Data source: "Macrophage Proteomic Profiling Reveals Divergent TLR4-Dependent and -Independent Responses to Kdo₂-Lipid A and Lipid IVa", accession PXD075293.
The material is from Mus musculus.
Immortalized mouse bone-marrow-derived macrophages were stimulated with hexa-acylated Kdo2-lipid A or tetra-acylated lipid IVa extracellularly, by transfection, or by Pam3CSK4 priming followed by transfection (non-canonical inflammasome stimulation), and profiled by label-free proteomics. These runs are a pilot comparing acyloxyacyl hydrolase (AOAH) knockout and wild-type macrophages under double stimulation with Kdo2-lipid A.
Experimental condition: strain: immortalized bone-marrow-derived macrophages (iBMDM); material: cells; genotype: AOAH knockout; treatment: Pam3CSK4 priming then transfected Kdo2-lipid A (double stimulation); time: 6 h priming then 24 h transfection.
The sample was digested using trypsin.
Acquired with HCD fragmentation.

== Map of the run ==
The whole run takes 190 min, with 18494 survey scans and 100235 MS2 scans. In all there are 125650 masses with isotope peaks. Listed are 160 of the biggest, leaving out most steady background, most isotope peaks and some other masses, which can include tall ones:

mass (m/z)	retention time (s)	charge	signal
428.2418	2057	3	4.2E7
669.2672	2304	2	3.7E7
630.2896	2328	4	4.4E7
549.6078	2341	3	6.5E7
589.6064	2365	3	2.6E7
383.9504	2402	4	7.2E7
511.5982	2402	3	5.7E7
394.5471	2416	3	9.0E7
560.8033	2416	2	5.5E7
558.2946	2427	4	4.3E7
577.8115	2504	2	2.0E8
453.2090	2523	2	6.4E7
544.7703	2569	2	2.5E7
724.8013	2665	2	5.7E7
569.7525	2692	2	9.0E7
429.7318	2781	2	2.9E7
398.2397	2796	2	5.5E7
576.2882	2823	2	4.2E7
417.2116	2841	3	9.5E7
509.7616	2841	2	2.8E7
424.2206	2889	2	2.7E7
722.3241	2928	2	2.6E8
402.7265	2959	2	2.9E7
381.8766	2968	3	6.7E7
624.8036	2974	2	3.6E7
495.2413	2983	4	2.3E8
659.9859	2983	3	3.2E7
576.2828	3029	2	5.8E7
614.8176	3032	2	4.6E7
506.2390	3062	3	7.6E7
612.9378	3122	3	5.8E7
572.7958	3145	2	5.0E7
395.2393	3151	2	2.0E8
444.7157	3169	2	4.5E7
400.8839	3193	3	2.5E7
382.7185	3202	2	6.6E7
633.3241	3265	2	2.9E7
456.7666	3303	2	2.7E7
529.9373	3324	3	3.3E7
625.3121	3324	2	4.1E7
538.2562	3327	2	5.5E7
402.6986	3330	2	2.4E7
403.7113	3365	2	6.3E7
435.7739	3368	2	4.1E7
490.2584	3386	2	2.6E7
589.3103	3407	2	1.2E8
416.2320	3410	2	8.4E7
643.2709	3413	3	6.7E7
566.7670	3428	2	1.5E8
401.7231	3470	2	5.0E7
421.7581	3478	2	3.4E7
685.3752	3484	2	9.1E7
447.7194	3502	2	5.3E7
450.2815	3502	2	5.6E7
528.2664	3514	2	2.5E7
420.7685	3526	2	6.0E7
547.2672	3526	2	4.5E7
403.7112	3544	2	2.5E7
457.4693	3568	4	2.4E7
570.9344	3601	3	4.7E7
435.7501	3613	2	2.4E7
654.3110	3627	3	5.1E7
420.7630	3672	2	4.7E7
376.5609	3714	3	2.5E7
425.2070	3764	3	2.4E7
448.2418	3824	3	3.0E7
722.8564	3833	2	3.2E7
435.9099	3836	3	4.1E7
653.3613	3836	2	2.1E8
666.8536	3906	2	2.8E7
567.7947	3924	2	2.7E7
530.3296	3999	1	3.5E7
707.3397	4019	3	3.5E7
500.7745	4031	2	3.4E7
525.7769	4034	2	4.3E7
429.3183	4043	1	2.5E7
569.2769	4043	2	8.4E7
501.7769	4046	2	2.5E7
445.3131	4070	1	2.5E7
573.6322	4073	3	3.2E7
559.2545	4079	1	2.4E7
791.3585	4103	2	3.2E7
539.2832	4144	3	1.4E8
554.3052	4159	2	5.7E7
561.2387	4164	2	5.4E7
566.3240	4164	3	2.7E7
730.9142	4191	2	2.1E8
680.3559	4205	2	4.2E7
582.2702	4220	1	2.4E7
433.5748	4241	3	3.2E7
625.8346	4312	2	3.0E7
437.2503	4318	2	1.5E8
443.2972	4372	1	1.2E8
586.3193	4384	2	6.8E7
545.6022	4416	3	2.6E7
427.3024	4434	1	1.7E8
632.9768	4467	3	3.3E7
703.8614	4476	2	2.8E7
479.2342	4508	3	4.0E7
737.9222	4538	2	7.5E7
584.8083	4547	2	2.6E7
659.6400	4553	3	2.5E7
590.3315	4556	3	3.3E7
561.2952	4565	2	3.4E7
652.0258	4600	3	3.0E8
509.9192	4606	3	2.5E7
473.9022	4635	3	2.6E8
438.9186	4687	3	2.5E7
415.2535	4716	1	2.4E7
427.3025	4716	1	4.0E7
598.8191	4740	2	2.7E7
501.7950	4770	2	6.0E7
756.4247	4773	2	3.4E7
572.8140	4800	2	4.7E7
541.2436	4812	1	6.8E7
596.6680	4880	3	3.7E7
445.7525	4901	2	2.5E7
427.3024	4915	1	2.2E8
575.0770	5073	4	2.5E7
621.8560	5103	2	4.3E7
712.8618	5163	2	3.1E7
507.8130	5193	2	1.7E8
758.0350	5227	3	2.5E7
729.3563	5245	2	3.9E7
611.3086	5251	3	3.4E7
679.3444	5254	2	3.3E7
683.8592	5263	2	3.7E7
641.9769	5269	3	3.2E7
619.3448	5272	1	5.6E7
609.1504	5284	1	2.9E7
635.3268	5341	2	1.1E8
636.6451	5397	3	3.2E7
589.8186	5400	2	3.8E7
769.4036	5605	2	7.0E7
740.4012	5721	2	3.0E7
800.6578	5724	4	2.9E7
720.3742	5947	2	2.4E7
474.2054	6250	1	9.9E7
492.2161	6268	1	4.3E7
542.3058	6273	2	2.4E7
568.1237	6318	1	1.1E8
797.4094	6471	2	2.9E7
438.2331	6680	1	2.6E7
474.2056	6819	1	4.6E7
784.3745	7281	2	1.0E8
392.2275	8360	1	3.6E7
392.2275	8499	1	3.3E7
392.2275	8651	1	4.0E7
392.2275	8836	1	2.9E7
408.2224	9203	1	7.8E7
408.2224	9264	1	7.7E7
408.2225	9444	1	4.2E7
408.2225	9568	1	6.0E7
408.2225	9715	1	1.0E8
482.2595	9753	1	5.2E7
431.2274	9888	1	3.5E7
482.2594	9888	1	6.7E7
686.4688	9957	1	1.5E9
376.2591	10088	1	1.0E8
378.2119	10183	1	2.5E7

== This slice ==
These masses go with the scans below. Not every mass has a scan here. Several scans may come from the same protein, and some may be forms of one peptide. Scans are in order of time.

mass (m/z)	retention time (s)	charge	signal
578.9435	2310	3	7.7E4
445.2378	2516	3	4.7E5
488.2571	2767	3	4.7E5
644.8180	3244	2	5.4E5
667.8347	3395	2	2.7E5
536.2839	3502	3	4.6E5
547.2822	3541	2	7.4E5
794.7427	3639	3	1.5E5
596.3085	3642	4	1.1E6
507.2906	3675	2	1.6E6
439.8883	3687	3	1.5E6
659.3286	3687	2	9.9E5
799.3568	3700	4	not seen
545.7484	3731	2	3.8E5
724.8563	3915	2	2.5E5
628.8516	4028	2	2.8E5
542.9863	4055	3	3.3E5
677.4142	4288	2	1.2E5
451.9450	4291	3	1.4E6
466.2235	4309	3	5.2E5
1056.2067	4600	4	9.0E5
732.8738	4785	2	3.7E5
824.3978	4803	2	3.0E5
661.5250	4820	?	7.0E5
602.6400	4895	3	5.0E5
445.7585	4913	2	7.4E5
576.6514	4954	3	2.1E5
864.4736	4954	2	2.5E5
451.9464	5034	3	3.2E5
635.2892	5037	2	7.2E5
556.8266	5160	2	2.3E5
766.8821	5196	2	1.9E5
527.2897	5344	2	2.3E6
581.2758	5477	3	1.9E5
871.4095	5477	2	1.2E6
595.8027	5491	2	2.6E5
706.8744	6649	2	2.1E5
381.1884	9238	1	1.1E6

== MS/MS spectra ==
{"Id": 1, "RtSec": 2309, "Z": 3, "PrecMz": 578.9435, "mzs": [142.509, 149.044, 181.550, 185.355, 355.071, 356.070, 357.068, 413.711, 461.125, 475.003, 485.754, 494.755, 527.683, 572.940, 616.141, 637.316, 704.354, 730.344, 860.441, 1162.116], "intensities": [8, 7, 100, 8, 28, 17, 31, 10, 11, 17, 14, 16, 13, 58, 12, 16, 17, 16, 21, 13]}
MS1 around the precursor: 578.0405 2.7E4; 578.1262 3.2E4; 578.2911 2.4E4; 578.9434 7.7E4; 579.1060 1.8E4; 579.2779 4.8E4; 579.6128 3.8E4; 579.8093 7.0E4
Candidates, best first:
  QFDASTPQSGSNPSRR [90%]
Protein: DNA excision repair protein ERCC-6-like (Ercc6l, Q8BHK9)
Labelled peaks: 860.441 = y(8) | 494.755 = y(9)++ | 637.316 = y(12)++ | 730.344 = y(14)++ | 485.754 = y(9)-H2O++ | 572.940 = parent-H2O+++

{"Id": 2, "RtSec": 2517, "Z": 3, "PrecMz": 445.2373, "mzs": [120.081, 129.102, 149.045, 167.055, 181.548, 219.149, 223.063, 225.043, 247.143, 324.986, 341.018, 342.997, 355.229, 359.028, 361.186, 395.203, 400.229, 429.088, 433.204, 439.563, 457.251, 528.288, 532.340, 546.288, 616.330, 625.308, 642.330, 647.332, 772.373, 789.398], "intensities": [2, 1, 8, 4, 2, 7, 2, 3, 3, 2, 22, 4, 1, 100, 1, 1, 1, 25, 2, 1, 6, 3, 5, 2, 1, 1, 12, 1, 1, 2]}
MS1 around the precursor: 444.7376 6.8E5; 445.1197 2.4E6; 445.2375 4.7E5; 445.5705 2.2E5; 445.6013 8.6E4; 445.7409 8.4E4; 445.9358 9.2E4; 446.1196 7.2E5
Candidates, best first:
  KLGSTEATIEER [90%]
Protein: WD repeat-containing protein 43 (Wdr43, Q6ZQL4)
Labelled peaks: 433.204 = y(3) | 546.288 = y(4) | 647.332 = y(5) | 616.330 = b(6) | 528.288 = y(4)-H2O | 439.563 = parent-NH3+++
Another precursor seems to contribute: VFNAGGAPR/2 at m/z 444.74, with 247.143 = b(2) | 361.186 = b(3) | 400.229 = y(4) | 457.251 = y(5) | 642.330 = y(7) | 789.398 = y(8)

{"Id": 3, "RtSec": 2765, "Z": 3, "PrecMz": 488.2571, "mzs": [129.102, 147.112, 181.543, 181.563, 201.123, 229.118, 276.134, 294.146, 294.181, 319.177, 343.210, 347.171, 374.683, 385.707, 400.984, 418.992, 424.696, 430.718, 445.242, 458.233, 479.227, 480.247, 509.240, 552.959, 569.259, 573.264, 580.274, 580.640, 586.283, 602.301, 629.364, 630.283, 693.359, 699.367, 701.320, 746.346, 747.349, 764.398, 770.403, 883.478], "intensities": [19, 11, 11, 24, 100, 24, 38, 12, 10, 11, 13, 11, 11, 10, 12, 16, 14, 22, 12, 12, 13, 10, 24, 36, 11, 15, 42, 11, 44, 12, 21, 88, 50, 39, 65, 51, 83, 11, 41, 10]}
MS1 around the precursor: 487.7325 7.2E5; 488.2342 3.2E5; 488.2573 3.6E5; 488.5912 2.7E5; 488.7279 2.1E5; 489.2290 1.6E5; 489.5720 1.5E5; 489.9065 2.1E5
Candidates, best first:
  KAEEQLALATNM[+15.9949]K [99%]
Protein: Neutrophil cytosol factor 2 (Ncf2, O70145)
Labelled peaks: 147.112 = y(1) | 294.146 = y(2) | 509.240 = y(4) | 580.274 = y(5) | 693.359 = y(6) | 764.398 = y(7) | 458.233 = b(4) | 586.283 = b(5) | 699.367 = b(6) | 770.403 = b(7) | 385.707 = b(7)++ | 883.478 = b(8) | 129.102 = y(1)-H2O | 445.242 = y(4)-CH4SO | 629.364 = y(6)-CH4SO | 569.259 = b(5)-NH3

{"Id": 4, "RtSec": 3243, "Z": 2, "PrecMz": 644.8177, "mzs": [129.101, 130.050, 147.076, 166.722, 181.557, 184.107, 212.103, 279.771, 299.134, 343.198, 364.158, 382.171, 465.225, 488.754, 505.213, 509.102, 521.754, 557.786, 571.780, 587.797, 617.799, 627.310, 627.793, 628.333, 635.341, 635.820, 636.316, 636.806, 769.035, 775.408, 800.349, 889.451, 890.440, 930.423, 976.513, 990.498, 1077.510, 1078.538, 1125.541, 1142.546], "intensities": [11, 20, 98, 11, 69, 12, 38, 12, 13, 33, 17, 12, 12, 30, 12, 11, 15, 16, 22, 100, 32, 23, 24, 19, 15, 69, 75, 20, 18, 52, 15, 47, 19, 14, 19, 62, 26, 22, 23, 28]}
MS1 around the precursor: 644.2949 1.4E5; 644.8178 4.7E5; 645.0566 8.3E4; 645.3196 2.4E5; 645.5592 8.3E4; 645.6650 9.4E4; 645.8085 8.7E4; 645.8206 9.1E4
Candidates, best first:
  NPSTNFREPVQ [99%]
Protein: Spermidine synthase (Srm, Q64674)
Labelled peaks: 147.076 = y(1) | 343.198 = y(3) | 628.333 = y(5) | 775.408 = y(6) | 889.451 = y(7) | 990.498 = y(8) | 587.797 = y(10)++ | 212.103 = b(2) | 299.134 = b(3) | 1142.546 = b(10) | 571.780 = b(10)++ | 130.050 = y(1)-NH3 | 382.171 = b(4)-H2O | 1125.541 = b(10)-NH3 | 184.107 = a(2) | 635.820 = parent-H2O++ | 636.316 = parent-H2O++ isotope

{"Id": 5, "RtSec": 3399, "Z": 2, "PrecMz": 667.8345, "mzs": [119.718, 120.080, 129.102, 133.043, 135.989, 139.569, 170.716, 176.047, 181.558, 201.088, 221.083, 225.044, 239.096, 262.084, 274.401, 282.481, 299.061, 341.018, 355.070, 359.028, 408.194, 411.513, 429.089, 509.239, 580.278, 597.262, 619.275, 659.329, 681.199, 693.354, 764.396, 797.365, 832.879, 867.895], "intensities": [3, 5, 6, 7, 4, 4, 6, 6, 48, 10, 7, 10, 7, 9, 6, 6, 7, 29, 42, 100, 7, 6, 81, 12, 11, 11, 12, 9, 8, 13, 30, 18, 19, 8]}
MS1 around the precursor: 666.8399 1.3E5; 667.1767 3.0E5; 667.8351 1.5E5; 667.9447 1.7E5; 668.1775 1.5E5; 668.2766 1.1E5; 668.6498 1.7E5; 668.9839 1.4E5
Compared with scan 3, the neutral mass is about 128.10 Da lighter. Shared peaks include scan 3's y(4), y(5), y(6) and y(7).
Candidates, best first:
  AEEQLALATNM[+15.9949]K [99%]
Protein: Neutrophil cytosol factor 2 (Ncf2, O70145)
Labelled peaks: 408.194 = y(3) | 509.239 = y(4) | 580.278 = y(5) | 693.354 = y(6) | 764.396 = y(7) | 201.088 = b(2) | 129.102 = y(1)-H2O | 659.329 = parent-NH3++

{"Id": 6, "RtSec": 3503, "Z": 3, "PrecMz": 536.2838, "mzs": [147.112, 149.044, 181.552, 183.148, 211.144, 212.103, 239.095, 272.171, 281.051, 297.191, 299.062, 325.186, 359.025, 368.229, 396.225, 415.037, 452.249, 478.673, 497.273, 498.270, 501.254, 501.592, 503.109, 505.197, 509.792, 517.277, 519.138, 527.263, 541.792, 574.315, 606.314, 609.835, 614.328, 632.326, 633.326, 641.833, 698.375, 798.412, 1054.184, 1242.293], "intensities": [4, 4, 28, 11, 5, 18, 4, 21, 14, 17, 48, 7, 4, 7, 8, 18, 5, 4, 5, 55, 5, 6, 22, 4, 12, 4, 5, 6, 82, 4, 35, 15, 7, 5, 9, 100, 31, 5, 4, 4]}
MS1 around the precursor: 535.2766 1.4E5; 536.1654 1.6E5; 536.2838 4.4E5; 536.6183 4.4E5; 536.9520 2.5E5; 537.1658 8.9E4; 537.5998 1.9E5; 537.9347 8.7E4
Candidates, best first:
  GGPLAEPRPLM[+15.9949]AEPR [90%]
Protein: Cleavage stimulation factor subunit 2 (Cstf2, Q8BIQ5)
Labelled peaks: 272.171 = y(2) | 541.792 = y(9)++ | 606.314 = y(10)++ | 641.833 = y(11)++ | 698.375 = y(12)++ | 498.270 = y(13)+++ | 517.277 = y(14)+++ | 212.103 = b(3) | 325.186 = b(4) | 396.225 = b(5) | 509.792 = y(9)-CH4SO++ | 574.315 = y(10)-CH4SO++ | 609.835 = y(11)-CH4SO++ | 297.191 = a(4) | 368.229 = a(5) | 183.148 = int(PL-CO) | 211.144 = int(PL)

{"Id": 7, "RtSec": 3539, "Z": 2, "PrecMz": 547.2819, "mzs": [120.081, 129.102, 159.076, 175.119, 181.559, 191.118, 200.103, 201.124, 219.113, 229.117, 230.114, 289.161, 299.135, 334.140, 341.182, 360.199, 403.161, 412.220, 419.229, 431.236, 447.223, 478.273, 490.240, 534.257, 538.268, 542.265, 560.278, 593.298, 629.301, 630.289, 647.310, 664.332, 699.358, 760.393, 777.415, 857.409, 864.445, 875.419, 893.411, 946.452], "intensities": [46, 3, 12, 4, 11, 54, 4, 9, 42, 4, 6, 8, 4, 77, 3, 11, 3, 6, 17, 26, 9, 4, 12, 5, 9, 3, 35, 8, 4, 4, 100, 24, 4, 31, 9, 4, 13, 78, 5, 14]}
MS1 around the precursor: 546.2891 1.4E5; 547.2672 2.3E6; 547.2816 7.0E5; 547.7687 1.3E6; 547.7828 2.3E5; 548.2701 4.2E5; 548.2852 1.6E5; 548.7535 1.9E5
Candidates, best first:
  TGASLADIM[+15.9949]AK [99%]
Protein: Large ribosomal subunit protein eL24 (Rpl24, Q8BP67)
Labelled peaks: 478.273 = y(4) | 593.298 = y(5) | 664.332 = y(6) | 777.415 = y(7) | 864.445 = y(8) | 159.076 = b(2) | 230.114 = b(3) | 129.102 = y(1)-H2O | 201.124 = y(2)-NH3 | 647.310 = y(6)-NH3 | 760.393 = y(7)-NH3 | 299.135 = b(4)-H2O | 412.220 = b(5)-H2O | 538.268 = parent-H2O++

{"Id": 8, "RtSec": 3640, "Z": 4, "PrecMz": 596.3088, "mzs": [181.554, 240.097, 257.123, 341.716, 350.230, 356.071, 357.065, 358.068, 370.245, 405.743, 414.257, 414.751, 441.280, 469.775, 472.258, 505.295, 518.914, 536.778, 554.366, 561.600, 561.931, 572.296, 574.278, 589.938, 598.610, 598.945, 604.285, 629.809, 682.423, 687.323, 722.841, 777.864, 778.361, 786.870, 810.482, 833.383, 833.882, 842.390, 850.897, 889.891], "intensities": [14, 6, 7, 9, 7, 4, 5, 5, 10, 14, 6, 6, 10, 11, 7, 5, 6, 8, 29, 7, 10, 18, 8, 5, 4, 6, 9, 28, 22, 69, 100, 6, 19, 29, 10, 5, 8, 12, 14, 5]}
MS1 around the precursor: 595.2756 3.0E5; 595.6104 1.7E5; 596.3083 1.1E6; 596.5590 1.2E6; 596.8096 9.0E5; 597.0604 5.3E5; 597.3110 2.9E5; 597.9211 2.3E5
Candidates, best first:
  KIQALQQQADDAEDRAQGLQR [99%]
Protein: Tropomyosin alpha-4 chain (Tpm4, Q6IRU2)
Labelled peaks: 472.258 = y(8)++ | 536.778 = y(9)++ | 572.296 = y(10)++ | 629.809 = y(11)++ | 687.323 = y(12)++ | 722.841 = y(13)++ | 786.870 = y(14)++ | 850.897 = y(15)++ | 370.245 = b(3) | 441.280 = b(4) | 554.366 = b(5) | 682.423 = b(6) | 341.716 = b(6)++ | 810.482 = b(7) | 405.743 = b(7)++ | 469.775 = b(8)++ | 505.295 = b(9)++ | 778.361 = y(14)-NH3++ | 842.390 = y(15)-NH3++ | 257.123 = int(QQ)

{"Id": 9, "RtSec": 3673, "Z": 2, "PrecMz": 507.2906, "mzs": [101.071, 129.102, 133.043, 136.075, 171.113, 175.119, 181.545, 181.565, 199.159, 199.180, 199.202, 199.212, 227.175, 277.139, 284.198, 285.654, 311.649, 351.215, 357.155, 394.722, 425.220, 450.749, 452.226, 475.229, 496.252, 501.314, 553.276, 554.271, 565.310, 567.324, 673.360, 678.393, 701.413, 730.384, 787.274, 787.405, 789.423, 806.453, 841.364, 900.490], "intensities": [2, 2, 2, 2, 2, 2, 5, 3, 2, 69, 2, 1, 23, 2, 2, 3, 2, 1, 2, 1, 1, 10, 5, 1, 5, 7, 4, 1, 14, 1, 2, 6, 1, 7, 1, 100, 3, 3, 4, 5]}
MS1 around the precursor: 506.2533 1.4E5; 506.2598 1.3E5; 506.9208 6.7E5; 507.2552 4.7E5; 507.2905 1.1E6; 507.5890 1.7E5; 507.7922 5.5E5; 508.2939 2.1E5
Candidates, best first:
  IIGGGDGGVLR [99%]
Protein: Spermidine synthase (Srm, Q64674)
Labelled peaks: 175.119 = y(1) | 501.314 = y(5) | 673.360 = y(7) | 730.384 = y(8) | 787.405 = y(9) | 900.490 = y(10) | 450.749 = y(10)++ | 227.175 = b(2) | 284.198 = b(3) | 199.180 = a(2) | 171.113 = int(IG)

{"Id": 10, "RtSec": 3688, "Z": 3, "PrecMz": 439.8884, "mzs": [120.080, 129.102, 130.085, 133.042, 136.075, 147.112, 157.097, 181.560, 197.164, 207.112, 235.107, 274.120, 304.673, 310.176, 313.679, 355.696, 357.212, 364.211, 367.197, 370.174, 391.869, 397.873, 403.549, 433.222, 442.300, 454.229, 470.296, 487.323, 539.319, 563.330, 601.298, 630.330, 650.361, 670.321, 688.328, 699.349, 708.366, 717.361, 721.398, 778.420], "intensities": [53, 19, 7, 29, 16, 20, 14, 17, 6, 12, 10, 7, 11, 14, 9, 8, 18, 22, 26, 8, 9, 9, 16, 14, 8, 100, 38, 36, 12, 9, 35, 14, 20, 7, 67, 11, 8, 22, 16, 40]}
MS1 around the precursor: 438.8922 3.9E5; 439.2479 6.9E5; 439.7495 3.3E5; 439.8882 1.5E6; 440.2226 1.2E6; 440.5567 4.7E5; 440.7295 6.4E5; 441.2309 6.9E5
Candidates, best first:
  KVELC[+57.0215]SFSGYK [99%]
Protein: Large ribosomal subunit protein eL24 (Rpl24, Q8BP67)
Labelled peaks: 147.112 = y(1) | 310.176 = y(2) | 367.197 = y(3) | 454.229 = y(4) | 601.298 = y(5) | 688.328 = y(6) | 357.212 = b(3) | 470.296 = b(4) | 630.330 = b(5) | 717.361 = b(6) | 129.102 = y(1)-H2O | 130.085 = y(1)-NH3 | 670.321 = y(6)-H2O | 699.349 = b(6)-H2O | 442.300 = a(4) | 207.112 = int(SF-CO) | 235.107 = int(SF) | 274.120 = int(LC[+57.0215]) | 120.080 = imm. F | 133.042 = imm. C(cam) | 136.075 = imm. Y

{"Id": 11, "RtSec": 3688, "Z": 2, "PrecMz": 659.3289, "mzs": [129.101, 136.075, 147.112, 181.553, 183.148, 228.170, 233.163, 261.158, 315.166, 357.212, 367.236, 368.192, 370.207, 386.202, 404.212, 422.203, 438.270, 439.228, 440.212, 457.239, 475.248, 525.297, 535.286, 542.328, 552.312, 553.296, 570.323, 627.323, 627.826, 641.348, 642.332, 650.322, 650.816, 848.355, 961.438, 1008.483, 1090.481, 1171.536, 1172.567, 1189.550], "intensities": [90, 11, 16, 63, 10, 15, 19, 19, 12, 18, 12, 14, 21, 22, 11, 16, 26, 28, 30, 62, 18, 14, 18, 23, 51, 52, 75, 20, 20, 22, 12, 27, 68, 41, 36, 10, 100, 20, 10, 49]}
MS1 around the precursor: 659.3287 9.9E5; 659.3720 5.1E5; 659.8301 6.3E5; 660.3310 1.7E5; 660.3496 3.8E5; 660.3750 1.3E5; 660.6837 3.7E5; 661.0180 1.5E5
Candidates, best first:
  KVELC[+57.0215]SFSGYK [99%]
Protein: Large ribosomal subunit protein eL24 (Rpl24, Q8BP67)
Labelled peaks: 147.112 = y(1) | 848.355 = y(7) | 961.438 = y(8) | 1090.481 = y(9) | 1189.550 = y(10) | 228.170 = b(2) | 357.212 = b(3) | 1008.483 = b(9) | 1171.536 = b(10) | 129.101 = y(1)-H2O | 650.322 = parent-H2O++ | 650.816 = parent-NH3++ | 136.075 = imm. Y

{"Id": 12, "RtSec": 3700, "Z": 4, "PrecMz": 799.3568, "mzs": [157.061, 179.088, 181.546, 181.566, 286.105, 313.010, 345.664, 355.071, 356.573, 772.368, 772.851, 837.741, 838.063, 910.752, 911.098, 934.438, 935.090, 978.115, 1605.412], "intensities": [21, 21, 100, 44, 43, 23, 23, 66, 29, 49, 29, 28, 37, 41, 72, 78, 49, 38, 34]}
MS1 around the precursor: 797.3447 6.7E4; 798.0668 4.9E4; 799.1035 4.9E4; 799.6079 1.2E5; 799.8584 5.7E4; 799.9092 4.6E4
Candidates, best first: no reliable match

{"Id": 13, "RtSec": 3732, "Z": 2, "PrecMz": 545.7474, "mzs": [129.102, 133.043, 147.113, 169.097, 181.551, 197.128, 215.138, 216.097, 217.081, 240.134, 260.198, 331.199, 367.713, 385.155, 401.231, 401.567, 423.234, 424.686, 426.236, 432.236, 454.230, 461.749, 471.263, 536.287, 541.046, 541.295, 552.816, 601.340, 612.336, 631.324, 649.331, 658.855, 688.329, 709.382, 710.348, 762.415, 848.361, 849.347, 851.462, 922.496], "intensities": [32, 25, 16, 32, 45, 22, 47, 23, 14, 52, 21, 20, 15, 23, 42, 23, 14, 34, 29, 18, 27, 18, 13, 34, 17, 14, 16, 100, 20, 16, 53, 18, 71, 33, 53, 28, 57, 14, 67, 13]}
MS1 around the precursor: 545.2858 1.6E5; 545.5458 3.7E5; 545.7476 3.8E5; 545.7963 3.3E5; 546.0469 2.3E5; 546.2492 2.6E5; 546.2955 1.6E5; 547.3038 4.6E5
Against scan 10, the neutral mass is about 227.16 Da lighter. Recurring here: that scan's y(1), y(4) and y(6).
Candidates, best first:
  ELC[+57.0215]SFSGYK [98%]
Protein: Large ribosomal subunit protein eL24 (Rpl24, Q8BP67)
Labelled peaks: 147.113 = y(1) | 454.230 = y(4) | 688.329 = y(6) | 848.361 = y(7) | 424.686 = y(7)++ | 129.102 = y(1)-H2O | 385.155 = b(3)-H2O | 215.138 = a(2) | 133.043 = imm. C(cam)

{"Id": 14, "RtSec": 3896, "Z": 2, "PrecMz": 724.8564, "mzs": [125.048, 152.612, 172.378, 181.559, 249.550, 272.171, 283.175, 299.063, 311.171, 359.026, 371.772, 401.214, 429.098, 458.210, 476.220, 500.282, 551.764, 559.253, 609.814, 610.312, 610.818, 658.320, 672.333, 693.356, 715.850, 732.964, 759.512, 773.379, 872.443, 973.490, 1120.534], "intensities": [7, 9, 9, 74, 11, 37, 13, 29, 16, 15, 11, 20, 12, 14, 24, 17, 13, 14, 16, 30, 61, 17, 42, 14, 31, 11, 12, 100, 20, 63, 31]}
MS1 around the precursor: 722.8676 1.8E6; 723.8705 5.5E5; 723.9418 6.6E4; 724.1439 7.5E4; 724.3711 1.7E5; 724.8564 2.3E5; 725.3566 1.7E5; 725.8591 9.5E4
Candidates, best first:
  GGTLM[+15.9949]TVTGDVEPR [99%]
Protein: Cleavage stimulation factor subunit 2 (Cstf2, Q8BIQ5)
Labelled peaks: 272.171 = y(2) | 401.214 = y(3) | 500.282 = y(4) | 672.333 = y(6) | 773.379 = y(7) | 872.443 = y(8) | 973.490 = y(9) | 1120.534 = y(10) | 476.220 = b(5) | 551.764 = y(10)-H2O++ | 311.171 = b(4)-H2O | 458.210 = b(5)-H2O | 559.253 = b(6)-H2O | 658.320 = b(7)-H2O | 715.850 = parent-H2O++

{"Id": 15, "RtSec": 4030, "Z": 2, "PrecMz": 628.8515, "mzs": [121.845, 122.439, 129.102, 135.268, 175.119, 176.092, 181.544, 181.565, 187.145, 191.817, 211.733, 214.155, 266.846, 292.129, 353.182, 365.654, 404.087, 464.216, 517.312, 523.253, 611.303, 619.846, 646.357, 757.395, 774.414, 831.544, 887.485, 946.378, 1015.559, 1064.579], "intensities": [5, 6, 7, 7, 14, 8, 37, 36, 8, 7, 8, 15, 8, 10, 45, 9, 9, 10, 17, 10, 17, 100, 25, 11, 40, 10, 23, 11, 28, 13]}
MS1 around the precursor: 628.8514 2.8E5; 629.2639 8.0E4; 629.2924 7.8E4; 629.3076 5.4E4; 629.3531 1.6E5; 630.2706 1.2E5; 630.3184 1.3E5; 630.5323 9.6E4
Candidates, best first:
  QLQIQETLQR [99%]
Protein: Nuclear pore complex protein Nup155 (Nup155, Q99P88)
Labelled peaks: 175.119 = y(1) | 517.312 = y(4) | 646.357 = y(5) | 774.414 = y(6) | 887.485 = y(7) | 1015.559 = y(8) | 757.395 = y(6)-NH3 | 353.182 = b(3)-NH3 | 1064.579 = b(9)-H2O | 214.155 = a(2) | 619.846 = parent-H2O++

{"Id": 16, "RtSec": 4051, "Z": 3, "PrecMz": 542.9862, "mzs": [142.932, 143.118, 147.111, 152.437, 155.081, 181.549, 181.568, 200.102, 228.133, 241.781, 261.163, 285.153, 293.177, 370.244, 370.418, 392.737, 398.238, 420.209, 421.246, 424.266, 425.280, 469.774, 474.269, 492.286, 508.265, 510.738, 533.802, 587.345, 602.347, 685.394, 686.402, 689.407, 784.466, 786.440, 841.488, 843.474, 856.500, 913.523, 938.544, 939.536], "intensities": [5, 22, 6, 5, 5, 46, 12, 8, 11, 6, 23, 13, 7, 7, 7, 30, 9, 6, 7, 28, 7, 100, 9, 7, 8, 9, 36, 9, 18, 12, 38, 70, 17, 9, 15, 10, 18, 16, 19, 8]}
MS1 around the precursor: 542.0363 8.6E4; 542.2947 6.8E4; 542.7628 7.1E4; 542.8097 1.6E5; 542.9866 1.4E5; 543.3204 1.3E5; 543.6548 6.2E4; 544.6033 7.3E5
Candidates, best first:
  RPAVPPAPGPGQLTLR [90%]
Protein: Synaptic vesicle membrane protein VAT-1 homolog (Vat1, Q62465)
Labelled peaks: 784.466 = y(7) | 392.737 = y(7)++ | 841.488 = y(8) | 421.246 = y(8)++ | 938.544 = y(9) | 469.774 = y(9)++ | 602.347 = y(12)++ | 424.266 = b(4) | 261.163 = b(5)++ | 689.407 = b(7) | 155.081 = int(PG)

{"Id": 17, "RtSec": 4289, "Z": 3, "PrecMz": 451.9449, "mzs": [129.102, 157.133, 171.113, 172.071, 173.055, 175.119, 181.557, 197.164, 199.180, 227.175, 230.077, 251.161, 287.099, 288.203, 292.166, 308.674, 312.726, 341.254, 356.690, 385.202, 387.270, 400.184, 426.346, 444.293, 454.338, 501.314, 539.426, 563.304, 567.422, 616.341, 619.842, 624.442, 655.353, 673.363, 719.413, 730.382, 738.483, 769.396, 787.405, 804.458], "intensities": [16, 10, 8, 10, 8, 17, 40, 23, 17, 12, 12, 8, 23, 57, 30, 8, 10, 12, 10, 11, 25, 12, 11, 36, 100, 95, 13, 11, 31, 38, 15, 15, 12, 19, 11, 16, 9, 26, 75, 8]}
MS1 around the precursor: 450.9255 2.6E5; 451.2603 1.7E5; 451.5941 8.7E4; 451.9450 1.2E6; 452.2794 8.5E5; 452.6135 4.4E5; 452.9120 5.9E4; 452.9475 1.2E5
Relative to scan 9, this peptide measures about 340.25 Da heavier. The peaks in common include that scan's y(1), y(5), y(7), y(8) and y(9). Shifted by that mass: scan 9's b(2) to 567.422 (b(5) here), b(3) to 624.442 (b(6) here).
Candidates, best first:
  KVLIIGGGDGGVLR [99%]
Protein: Spermidine synthase (Srm, Q64674)
Labelled peaks: 175.119 = y(1) | 288.203 = y(2) | 387.270 = y(3) | 444.293 = y(4) | 501.314 = y(5) | 251.161 = y(5)++ | 616.341 = y(6) | 308.674 = y(6)++ | 673.363 = y(7) | 730.382 = y(8) | 787.405 = y(9) | 341.254 = b(3) | 454.338 = b(4) | 567.422 = b(5) | 624.442 = b(6) | 312.726 = b(6)++ | 738.483 = b(8) | 655.353 = y(7)-H2O | 356.690 = y(8)-H2O++ | 769.396 = y(9)-H2O | 385.202 = y(9)-H2O++ | 426.346 = a(4) | 539.426 = a(5) | 171.113 = int(IG) | 172.071 = int(GGG) | 173.055 = int(GD) | 199.180 = int(LI-CO) | 227.175 = int(LI) | 230.077 = int(GGD) | 287.099 = int(GGGD)

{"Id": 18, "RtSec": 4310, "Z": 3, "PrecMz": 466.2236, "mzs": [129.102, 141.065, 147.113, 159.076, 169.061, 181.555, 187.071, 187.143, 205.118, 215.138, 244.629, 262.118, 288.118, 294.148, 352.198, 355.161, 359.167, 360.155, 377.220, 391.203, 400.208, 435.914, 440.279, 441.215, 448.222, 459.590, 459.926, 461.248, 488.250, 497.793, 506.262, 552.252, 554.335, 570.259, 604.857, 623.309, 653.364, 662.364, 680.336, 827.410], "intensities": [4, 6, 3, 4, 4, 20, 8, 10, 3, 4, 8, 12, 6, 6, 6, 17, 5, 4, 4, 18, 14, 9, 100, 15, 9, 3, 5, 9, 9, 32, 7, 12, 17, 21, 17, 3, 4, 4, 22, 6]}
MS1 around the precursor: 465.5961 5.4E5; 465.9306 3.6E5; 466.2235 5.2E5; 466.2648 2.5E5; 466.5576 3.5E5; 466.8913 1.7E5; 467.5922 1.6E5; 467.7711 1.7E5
Candidates, best first:
  TLHVGDGFEFM[+15.9949]K [99%]
Protein: Spermidine synthase (Srm, Q64674)
Labelled peaks: 147.113 = y(1) | 294.148 = y(2) | 441.215 = y(3) | 570.259 = y(4) | 359.167 = y(5)++ | 215.138 = b(2) | 352.198 = b(3) | 623.309 = b(6) | 680.336 = b(7) | 827.410 = b(8) | 129.102 = y(1)-H2O | 377.220 = y(3)-CH4SO | 506.262 = y(4)-CH4SO | 552.252 = y(4)-H2O | 187.143 = a(2)

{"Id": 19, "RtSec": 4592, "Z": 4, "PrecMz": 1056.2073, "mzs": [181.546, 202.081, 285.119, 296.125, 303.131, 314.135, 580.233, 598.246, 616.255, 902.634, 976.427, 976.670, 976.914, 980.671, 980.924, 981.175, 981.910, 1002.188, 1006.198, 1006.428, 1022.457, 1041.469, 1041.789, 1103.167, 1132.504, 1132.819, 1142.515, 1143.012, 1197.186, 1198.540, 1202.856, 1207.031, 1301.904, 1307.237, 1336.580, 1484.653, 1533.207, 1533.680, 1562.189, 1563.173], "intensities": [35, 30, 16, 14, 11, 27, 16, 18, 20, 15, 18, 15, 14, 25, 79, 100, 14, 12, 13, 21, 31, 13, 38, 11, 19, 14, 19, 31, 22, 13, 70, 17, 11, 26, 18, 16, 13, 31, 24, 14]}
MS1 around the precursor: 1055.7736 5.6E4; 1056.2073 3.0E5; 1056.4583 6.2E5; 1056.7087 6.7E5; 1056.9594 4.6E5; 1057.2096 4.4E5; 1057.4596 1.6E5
Candidates, best first:
  NSTPSEPDSGQGPPAEEEEGEEEAAKEEAEAQGVRDHESL [60%]
  something else [40%]
Protein: Hepatoma-derived growth factor (Hdgf, P51859), if the peptide is right
Labelled peaks: 1142.515 = y(21)++ | 1207.031 = y(22)++ | 1484.653 = y(27)++ | 1022.457 = y(28)+++ | 1041.469 = y(29)+++ | 1103.167 = y(31)+++ | 1202.856 = y(34)+++ | 1307.237 = y(37)+++ | 202.081 = b(2) | 303.131 = b(3) | 616.255 = b(6) | 1198.540 = y(22)-NH3++ | 285.119 = b(3)-H2O | 598.246 = b(6)-H2O | 296.125 = int(PSE-H2O) | 314.135 = int(PSE) | 1143.012 = y(21)++ isotope

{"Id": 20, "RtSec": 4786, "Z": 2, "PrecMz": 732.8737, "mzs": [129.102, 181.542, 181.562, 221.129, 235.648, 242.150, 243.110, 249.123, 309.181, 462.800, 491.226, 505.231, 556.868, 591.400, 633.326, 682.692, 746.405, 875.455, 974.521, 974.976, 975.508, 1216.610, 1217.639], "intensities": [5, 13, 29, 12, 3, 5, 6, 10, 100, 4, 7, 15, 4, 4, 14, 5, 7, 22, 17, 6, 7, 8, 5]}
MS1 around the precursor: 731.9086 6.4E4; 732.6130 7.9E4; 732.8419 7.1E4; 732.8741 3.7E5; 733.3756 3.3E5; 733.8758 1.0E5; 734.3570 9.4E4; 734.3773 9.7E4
Candidates, best first:
  TFNQVEIKPEM[+15.9949]I [90%]
  TFNQVEIKP[+15.9949]EMI [10%]
Protein: Small ribosomal subunit protein uS19 (Rps15, P62843)
Labelled peaks for the leading candidate: 505.231 = y(4) | 633.326 = y(5) | 746.405 = y(6) | 875.455 = y(7) | 974.521 = y(8) | 1216.610 = y(10) | 249.123 = b(2) | 491.226 = b(4) | 221.129 = a(2)

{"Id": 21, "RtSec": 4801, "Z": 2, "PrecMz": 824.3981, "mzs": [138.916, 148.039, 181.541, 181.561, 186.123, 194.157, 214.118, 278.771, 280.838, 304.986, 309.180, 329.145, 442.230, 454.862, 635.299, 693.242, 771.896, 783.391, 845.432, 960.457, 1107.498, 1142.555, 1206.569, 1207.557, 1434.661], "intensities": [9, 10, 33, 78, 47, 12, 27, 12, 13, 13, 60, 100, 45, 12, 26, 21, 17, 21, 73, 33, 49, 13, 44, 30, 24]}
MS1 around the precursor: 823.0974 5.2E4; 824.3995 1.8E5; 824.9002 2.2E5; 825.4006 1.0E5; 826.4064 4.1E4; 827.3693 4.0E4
Candidates, best first:
  [+57.0215]-GVDIVM[+15.9949]DPLGGSDTAK [35%]
  something else [65%]
Protein: Synaptic vesicle membrane protein VAT-1 homolog (Vat1, Q62465), if the peptide is right
Labelled peaks: 635.299 = y(7) | 845.432 = y(9) | 960.457 = y(10) | 1107.498 = y(11) | 1206.569 = y(12) | 1434.661 = y(14) | 214.118 = b(2) | 329.145 = b(3) | 442.230 = b(4) | 186.123 = a(2)

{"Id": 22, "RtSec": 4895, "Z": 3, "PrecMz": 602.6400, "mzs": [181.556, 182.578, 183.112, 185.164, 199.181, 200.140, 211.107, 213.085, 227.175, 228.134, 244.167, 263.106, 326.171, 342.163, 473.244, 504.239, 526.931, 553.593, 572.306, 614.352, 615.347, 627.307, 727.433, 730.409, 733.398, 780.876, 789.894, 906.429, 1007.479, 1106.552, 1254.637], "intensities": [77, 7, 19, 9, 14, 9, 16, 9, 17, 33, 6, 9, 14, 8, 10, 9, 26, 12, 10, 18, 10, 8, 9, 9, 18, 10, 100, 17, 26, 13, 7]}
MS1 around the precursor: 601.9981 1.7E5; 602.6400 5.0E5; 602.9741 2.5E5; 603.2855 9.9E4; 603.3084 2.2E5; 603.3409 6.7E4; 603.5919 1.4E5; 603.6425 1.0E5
Candidates, best first:
  LNPDLFVTGSYDHTVK [90%]
Protein: U3 small nucleolar RNA-associated protein 15 homolog (Utp15, Q8C7V3)
Labelled peaks: 906.429 = y(8) | 1007.479 = y(9) | 504.239 = y(9)++ | 1106.552 = y(10) | 627.307 = y(11)++ | 789.894 = y(14)++ | 526.931 = y(14)+++ | 228.134 = b(2) | 780.876 = b(14)++ | 211.107 = b(2)-NH3 | 200.140 = a(2) | 213.085 = int(PD) | 326.171 = int(PDL) | 572.306 = int(PDLFV)

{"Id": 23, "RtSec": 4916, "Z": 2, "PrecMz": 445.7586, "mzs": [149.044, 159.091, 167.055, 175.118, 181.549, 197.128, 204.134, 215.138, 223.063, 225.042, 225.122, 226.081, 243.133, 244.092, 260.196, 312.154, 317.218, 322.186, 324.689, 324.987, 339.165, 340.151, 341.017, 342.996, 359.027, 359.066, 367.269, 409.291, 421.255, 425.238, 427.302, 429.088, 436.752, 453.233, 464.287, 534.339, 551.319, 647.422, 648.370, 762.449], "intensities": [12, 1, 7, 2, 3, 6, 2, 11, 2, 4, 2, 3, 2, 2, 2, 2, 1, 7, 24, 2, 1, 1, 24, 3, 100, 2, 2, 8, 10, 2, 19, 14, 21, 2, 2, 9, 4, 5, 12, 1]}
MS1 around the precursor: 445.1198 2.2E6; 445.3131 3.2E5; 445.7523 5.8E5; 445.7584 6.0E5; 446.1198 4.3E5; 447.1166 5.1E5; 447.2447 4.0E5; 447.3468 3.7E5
Candidates, best first:
  QDILVFR [99%]
Protein: Spermidine synthase (Srm, Q64674)
Labelled peaks: 175.118 = y(1) | 322.186 = y(2) | 421.255 = y(3) | 534.339 = y(4) | 647.422 = y(5) | 762.449 = y(6) | 244.092 = b(2) | 226.081 = b(2)-H2O | 339.165 = b(3)-H2O | 340.151 = b(3)-NH3 | 453.233 = b(4)-NH3 | 551.319 = b(5)-H2O | 436.752 = parent-H2O++

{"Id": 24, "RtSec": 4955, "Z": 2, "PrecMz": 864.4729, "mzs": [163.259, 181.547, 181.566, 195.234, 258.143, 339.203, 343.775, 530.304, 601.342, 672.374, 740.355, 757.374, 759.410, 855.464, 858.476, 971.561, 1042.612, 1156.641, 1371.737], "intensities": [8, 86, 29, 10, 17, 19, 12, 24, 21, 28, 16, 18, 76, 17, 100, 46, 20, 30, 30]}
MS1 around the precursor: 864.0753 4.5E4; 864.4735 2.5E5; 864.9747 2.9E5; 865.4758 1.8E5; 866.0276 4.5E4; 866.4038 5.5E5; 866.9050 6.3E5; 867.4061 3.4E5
Candidates, best first:
  VASVSQNAIVSAAGNIAR [99%]
Protein: Nuclear pore complex protein Nup155 (Nup155, Q99P88)
Labelled peaks: 530.304 = y(5) | 601.342 = y(6) | 672.374 = y(7) | 759.410 = y(8) | 858.476 = y(9) | 971.561 = y(10) | 1042.612 = y(11) | 1156.641 = y(12) | 1371.737 = y(14) | 258.143 = b(3) | 757.374 = b(8) | 339.203 = b(4)-H2O | 740.355 = b(8)-NH3 | 855.464 = parent-H2O++

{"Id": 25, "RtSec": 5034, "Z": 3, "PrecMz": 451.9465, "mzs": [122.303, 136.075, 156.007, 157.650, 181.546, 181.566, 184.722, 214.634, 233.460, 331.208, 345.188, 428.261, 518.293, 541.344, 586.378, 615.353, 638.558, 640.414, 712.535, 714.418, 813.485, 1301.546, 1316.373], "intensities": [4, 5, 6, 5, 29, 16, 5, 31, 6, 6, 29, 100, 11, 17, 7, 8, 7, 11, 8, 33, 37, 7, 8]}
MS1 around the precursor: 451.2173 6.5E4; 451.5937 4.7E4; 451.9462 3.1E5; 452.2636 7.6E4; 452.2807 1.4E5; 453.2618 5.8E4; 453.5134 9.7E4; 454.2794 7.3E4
Candidates, best first:
  KLFEPVVIPVGR [99%]
Protein: Neutrophil cytosol factor 2 (Ncf2, O70145)
Labelled peaks: 331.208 = y(3) | 428.261 = y(4) | 214.634 = y(4)++ | 541.344 = y(5) | 640.414 = y(6) | 518.293 = b(4) | 615.353 = b(5) | 714.418 = b(6) | 813.485 = b(7)

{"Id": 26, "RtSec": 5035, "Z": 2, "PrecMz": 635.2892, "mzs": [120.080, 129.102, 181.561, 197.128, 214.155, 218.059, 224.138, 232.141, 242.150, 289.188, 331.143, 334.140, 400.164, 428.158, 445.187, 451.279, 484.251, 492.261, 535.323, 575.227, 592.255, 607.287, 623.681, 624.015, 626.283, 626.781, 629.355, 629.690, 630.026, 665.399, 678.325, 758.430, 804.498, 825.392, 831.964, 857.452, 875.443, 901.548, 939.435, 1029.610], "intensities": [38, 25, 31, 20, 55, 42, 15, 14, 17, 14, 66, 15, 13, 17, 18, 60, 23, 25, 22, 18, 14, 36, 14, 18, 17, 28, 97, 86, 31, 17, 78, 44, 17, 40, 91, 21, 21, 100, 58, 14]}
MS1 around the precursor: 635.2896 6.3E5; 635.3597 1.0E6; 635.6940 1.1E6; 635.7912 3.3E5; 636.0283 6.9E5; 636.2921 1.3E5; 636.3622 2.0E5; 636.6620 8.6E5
Candidates, best first:
  C[+57.0215]GLNFADLM[+15.9949]GR [99%]
Protein: Synaptic vesicle membrane protein VAT-1 homolog (Vat1, Q62465)
Labelled peaks: 232.141 = y(2) | 492.261 = y(4) | 607.287 = y(5) | 678.325 = y(6) | 825.392 = y(7) | 939.435 = y(8) | 218.059 = b(2) | 331.143 = b(3) | 445.187 = b(4) | 592.255 = b(5) | 875.443 = y(8)-CH4SO | 428.158 = b(4)-NH3 | 575.227 = b(5)-NH3 | 626.283 = parent-H2O++ | 626.781 = parent-NH3++ | 334.140 = int(FAD) | 120.080 = imm. F

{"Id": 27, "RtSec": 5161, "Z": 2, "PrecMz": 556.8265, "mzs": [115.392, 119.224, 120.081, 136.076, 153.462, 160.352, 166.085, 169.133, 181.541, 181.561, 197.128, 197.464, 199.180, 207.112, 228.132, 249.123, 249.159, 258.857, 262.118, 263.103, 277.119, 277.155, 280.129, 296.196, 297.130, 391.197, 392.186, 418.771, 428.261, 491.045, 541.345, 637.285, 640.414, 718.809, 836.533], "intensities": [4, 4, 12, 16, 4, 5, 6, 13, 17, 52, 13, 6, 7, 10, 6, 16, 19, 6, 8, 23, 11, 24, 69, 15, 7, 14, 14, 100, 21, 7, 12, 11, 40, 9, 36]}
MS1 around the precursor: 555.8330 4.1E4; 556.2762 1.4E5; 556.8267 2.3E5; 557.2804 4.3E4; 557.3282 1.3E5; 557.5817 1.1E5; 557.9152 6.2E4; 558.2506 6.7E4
Against scan 25, this peptide measures about 241.18 Da lighter. The peaks in common include scan 25's y(4), y(5) and y(6). Moved by the same mass: scan 25's b(4) to 277.119 (b(2) here).
Candidates, best first:
  FEPVVIPVGR [85%]
  something else [15%]
Protein: Neutrophil cytosol factor 2 (Ncf2, O70145)
Labelled peaks: 428.261 = y(4) | 541.345 = y(5) | 640.414 = y(6) | 836.533 = y(8) | 418.771 = y(8)++ | 277.119 = b(2) | 249.123 = a(2) | 296.196 = int(PVV) | 120.081 = imm. F

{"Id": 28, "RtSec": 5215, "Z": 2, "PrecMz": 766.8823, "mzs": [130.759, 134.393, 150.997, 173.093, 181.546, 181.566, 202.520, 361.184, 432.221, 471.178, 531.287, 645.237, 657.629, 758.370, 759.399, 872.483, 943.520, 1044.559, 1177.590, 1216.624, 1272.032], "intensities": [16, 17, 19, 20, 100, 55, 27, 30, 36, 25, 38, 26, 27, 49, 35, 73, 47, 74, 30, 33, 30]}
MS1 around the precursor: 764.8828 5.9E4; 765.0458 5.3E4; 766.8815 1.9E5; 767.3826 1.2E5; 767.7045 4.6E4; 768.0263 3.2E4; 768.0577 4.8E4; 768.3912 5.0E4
Candidates, best first:
  DNSTATALEVVAGER [99%]
Protein: Structural maintenance of chromosomes protein 2 (Smc2, Q8CG48)
Labelled peaks: 361.184 = y(3) | 432.221 = y(4) | 531.287 = y(5) | 759.399 = y(7) | 872.483 = y(8) | 943.520 = y(9) | 1044.559 = y(10) | 471.178 = b(5)-H2O | 758.370 = parent-NH3++ | 173.093 = int(TA)

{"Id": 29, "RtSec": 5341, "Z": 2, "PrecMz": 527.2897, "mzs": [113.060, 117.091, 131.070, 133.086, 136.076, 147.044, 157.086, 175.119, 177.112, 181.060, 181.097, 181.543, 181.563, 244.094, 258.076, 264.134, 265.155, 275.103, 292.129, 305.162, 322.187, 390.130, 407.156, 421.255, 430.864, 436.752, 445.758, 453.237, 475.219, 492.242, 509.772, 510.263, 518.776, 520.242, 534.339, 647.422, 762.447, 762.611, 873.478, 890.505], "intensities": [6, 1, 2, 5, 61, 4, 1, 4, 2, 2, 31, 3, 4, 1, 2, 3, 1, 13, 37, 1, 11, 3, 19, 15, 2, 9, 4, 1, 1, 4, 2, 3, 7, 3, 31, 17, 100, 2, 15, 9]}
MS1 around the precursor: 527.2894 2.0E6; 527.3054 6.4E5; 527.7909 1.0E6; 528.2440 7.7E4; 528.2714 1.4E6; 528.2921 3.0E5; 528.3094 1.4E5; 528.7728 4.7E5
Against scan 23, the neutral mass is about 163.06 Da heavier. Recurring here: that scan's y(1), y(2), y(3), y(4), y(5) and y(6). Moved by the same mass: scan 23's b(2) to 407.156 (b(3) here).
Candidates, best first:
  YQDILVFR [99%]
Protein: Spermidine synthase (Srm, Q64674)
Labelled peaks: 175.119 = y(1) | 322.187 = y(2) | 421.255 = y(3) | 534.339 = y(4) | 647.422 = y(5) | 762.447 = y(6) | 890.505 = y(7) | 445.758 = y(7)++ | 292.129 = b(2) | 407.156 = b(3) | 520.242 = b(4) | 305.162 = y(2)-NH3 | 873.478 = y(7)-NH3 | 436.752 = y(7)-H2O++ | 275.103 = b(2)-NH3 | 390.130 = b(3)-NH3 | 264.134 = a(2) | 492.242 = a(4) | 518.776 = parent-NH3++ | 244.094 = int(QD) | 136.076 = imm. Y

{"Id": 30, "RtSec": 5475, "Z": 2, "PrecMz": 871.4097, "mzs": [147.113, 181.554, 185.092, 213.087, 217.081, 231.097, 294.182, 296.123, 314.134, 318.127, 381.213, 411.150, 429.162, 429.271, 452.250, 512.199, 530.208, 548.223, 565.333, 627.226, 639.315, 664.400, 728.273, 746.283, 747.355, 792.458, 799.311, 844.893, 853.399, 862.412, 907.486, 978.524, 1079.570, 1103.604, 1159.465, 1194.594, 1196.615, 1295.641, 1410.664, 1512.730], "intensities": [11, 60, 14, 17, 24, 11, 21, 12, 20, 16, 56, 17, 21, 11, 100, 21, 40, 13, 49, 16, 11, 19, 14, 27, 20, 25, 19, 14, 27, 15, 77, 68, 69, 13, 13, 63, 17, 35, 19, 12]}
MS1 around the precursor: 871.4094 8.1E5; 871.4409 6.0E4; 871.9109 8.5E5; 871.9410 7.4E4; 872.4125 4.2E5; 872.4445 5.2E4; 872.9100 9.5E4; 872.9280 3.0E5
Candidates, best first:
  ETTDTDTADQVIASFK [99%]
Protein: Alpha-actinin-4 (Actn4, P57780)
Labelled peaks: 147.113 = y(1) | 294.182 = y(2) | 381.213 = y(3) | 452.250 = y(4) | 565.333 = y(5) | 664.400 = y(6) | 792.458 = y(7) | 907.486 = y(8) | 978.524 = y(9) | 1079.570 = y(10) | 1194.594 = y(11) | 1295.641 = y(12) | 1410.664 = y(13) | 231.097 = b(2) | 548.223 = b(5) | 639.315 = y(12)-H2O++ | 747.355 = y(14)-H2O++ | 213.087 = b(2)-H2O | 314.134 = b(3)-H2O | 429.162 = b(4)-H2O | 530.208 = b(5)-H2O | 746.283 = b(7)-H2O | 1159.465 = b(11)-H2O | 862.412 = parent-H2O++ | 217.081 = int(TD) | 318.127 = int(TTD)

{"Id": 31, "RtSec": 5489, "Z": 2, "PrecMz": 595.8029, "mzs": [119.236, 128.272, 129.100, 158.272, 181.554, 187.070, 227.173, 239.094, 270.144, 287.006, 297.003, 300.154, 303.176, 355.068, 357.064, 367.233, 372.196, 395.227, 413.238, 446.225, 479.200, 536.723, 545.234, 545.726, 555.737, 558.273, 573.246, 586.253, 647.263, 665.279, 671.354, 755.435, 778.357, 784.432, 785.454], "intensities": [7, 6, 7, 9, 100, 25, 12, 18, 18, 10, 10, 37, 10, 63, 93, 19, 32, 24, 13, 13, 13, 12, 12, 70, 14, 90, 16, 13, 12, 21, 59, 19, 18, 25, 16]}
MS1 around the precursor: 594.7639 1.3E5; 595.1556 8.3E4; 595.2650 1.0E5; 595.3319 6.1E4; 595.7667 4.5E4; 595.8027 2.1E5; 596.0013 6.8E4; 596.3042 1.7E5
Candidates, best first:
  EGLLLW[+15.9949]C[+57.0215]QR [65%]
  something else [35%]
Protein: Alpha-actinin-4 (Actn4, P57780) (or a close relative), if the peptide is right
Labelled peaks: 303.176 = y(2) | 665.279 = y(4) | 778.357 = y(5) | 446.225 = y(6)++ | 187.070 = b(2) | 300.154 = b(3) | 413.238 = b(4) | 395.227 = b(4)-H2O

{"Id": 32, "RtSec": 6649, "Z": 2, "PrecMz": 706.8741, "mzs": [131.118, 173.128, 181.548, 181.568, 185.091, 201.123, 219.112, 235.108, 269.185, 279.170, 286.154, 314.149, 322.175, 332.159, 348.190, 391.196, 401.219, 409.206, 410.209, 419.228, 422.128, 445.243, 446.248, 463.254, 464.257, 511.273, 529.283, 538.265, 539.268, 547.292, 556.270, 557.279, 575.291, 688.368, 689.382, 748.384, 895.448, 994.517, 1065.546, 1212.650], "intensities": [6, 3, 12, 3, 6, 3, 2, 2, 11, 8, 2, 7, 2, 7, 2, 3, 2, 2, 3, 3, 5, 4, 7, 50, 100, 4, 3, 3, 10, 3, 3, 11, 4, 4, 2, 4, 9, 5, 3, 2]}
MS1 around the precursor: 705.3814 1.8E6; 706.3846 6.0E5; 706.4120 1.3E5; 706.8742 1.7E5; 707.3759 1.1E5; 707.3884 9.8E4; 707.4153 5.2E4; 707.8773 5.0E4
Candidates, best first:
  SIFAVFDSIQSAK [85%]
  something else [15%]
Protein: Lupus La protein homolog (Ssb, P32067)
Labelled peaks: 748.384 = y(7) | 895.448 = y(8) | 994.517 = y(9) | 1065.546 = y(10) | 201.123 = b(2) | 348.190 = b(3) | 419.228 = b(4) | 401.219 = b(4)-H2O | 173.128 = a(2)

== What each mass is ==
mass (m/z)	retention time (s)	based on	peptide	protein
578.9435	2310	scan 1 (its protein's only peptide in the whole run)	QFDASTPQSGSNPSRR	Ercc6l (rests on one peptide)
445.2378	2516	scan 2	KLGSTEATIEER	Wdr43
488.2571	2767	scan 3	KAEEQLALATNM[+15.9949]K	Ncf2
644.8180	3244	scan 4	NPSTNFREPVQ	Srm
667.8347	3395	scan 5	AEEQLALATNM[+15.9949]K	Ncf2
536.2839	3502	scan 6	GGPLAEPRPLM[+15.9949]AEPR	Cstf2
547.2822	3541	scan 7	TGASLADIM[+15.9949]AK	Rpl24
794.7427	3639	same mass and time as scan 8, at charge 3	KIQALQQQADDAEDRAQGLQR	Tpm4
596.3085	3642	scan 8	KIQALQQQADDAEDRAQGLQR	Tpm4
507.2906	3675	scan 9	IIGGGDGGVLR	Srm
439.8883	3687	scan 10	KVELC[+57.0215]SFSGYK	Rpl24
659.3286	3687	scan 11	KVELC[+57.0215]SFSGYK	Rpl24
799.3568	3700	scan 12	unlabelled	-
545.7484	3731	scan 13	ELC[+57.0215]SFSGYK	Rpl24
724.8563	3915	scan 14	GGTLM[+15.9949]TVTGDVEPR	Cstf2
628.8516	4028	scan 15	QLQIQETLQR	Nup155
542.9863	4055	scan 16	RPAVPPAPGPGQLTLR	Vat1
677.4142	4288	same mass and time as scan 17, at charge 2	KVLIIGGGDGGVLR	Srm
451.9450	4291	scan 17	KVLIIGGGDGGVLR	Srm
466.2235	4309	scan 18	TLHVGDGFEFM[+15.9949]K	Srm
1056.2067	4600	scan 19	NSTPSEPDSGQGPPAEEEEGEEEAAKEEAEAQGVRDHESL (uncertain)	Hdgf, if the peptide is right
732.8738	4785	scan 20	TFNQVEIKPEM[+15.9949]I (site uncertain)	Rps15
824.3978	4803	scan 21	[+57.0215]-GVDIVM[+15.9949]DPLGGSDTAK (only a guess)	Vat1, if the peptide is right
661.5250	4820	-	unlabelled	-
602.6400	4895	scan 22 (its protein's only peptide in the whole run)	LNPDLFVTGSYDHTVK	Utp15 (rests on one peptide)
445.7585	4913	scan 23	QDILVFR	Srm
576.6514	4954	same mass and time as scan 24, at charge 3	VASVSQNAIVSAAGNIAR	Nup155
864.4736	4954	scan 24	VASVSQNAIVSAAGNIAR	Nup155
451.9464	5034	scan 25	KLFEPVVIPVGR	Ncf2
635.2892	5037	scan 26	C[+57.0215]GLNFADLM[+15.9949]GR	Vat1
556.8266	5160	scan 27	FEPVVIPVGR	Ncf2
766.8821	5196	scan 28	DNSTATALEVVAGER	Smc2
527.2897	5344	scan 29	YQDILVFR	Srm
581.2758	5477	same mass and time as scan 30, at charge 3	ETTDTDTADQVIASFK	Actn4
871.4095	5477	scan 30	ETTDTDTADQVIASFK	Actn4
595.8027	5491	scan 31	EGLLLW[+15.9949]C[+57.0215]QR (uncertain)	Actn4 (or a close relative), if the peptide is right
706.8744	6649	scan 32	SIFAVFDSIQSAK	Ssb
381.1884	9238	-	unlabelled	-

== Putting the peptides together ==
- Scans 3, 5, 25 and 27: 4 peptides of Neutrophil cytosol factor 2 (Ncf2, O70145). These scans cover residues 139-151 and 170-181 of its 525 residues.
- Scans 4, 9, 17, 18, 23 and 29: 6 peptides of Spermidine synthase (Srm, Q64674). These scans cover residues 48-55, 96-109, 150-161 and 254-264 of its 302 residues.
- Scans 6 and 14: 2 peptides of Cleavage stimulation factor subunit 2 (Cstf2, Q8BIQ5). These scans cover residues 331-344 and 377-391 of its 580 residues.
- Scans 7, 10, 11 and 13: 3 peptides of Large ribosomal subunit protein eL24 (Rpl24, Q8BP67). These scans cover residues 2-12 and 83-93 of its 157 residues.
- Scans 15 and 24: 2 peptides of Nuclear pore complex protein Nup155 (Nup155, Q99P88). These scans cover residues 315-332 and 1154-1163 of its 1391 residues.
- Scans 16 and 26: 2 peptides of Synaptic vesicle membrane protein VAT-1 homolog (Vat1, Q62465). These scans cover residues 80-95 and 99-109 of its 406 residues. Scan 21 may belong here too.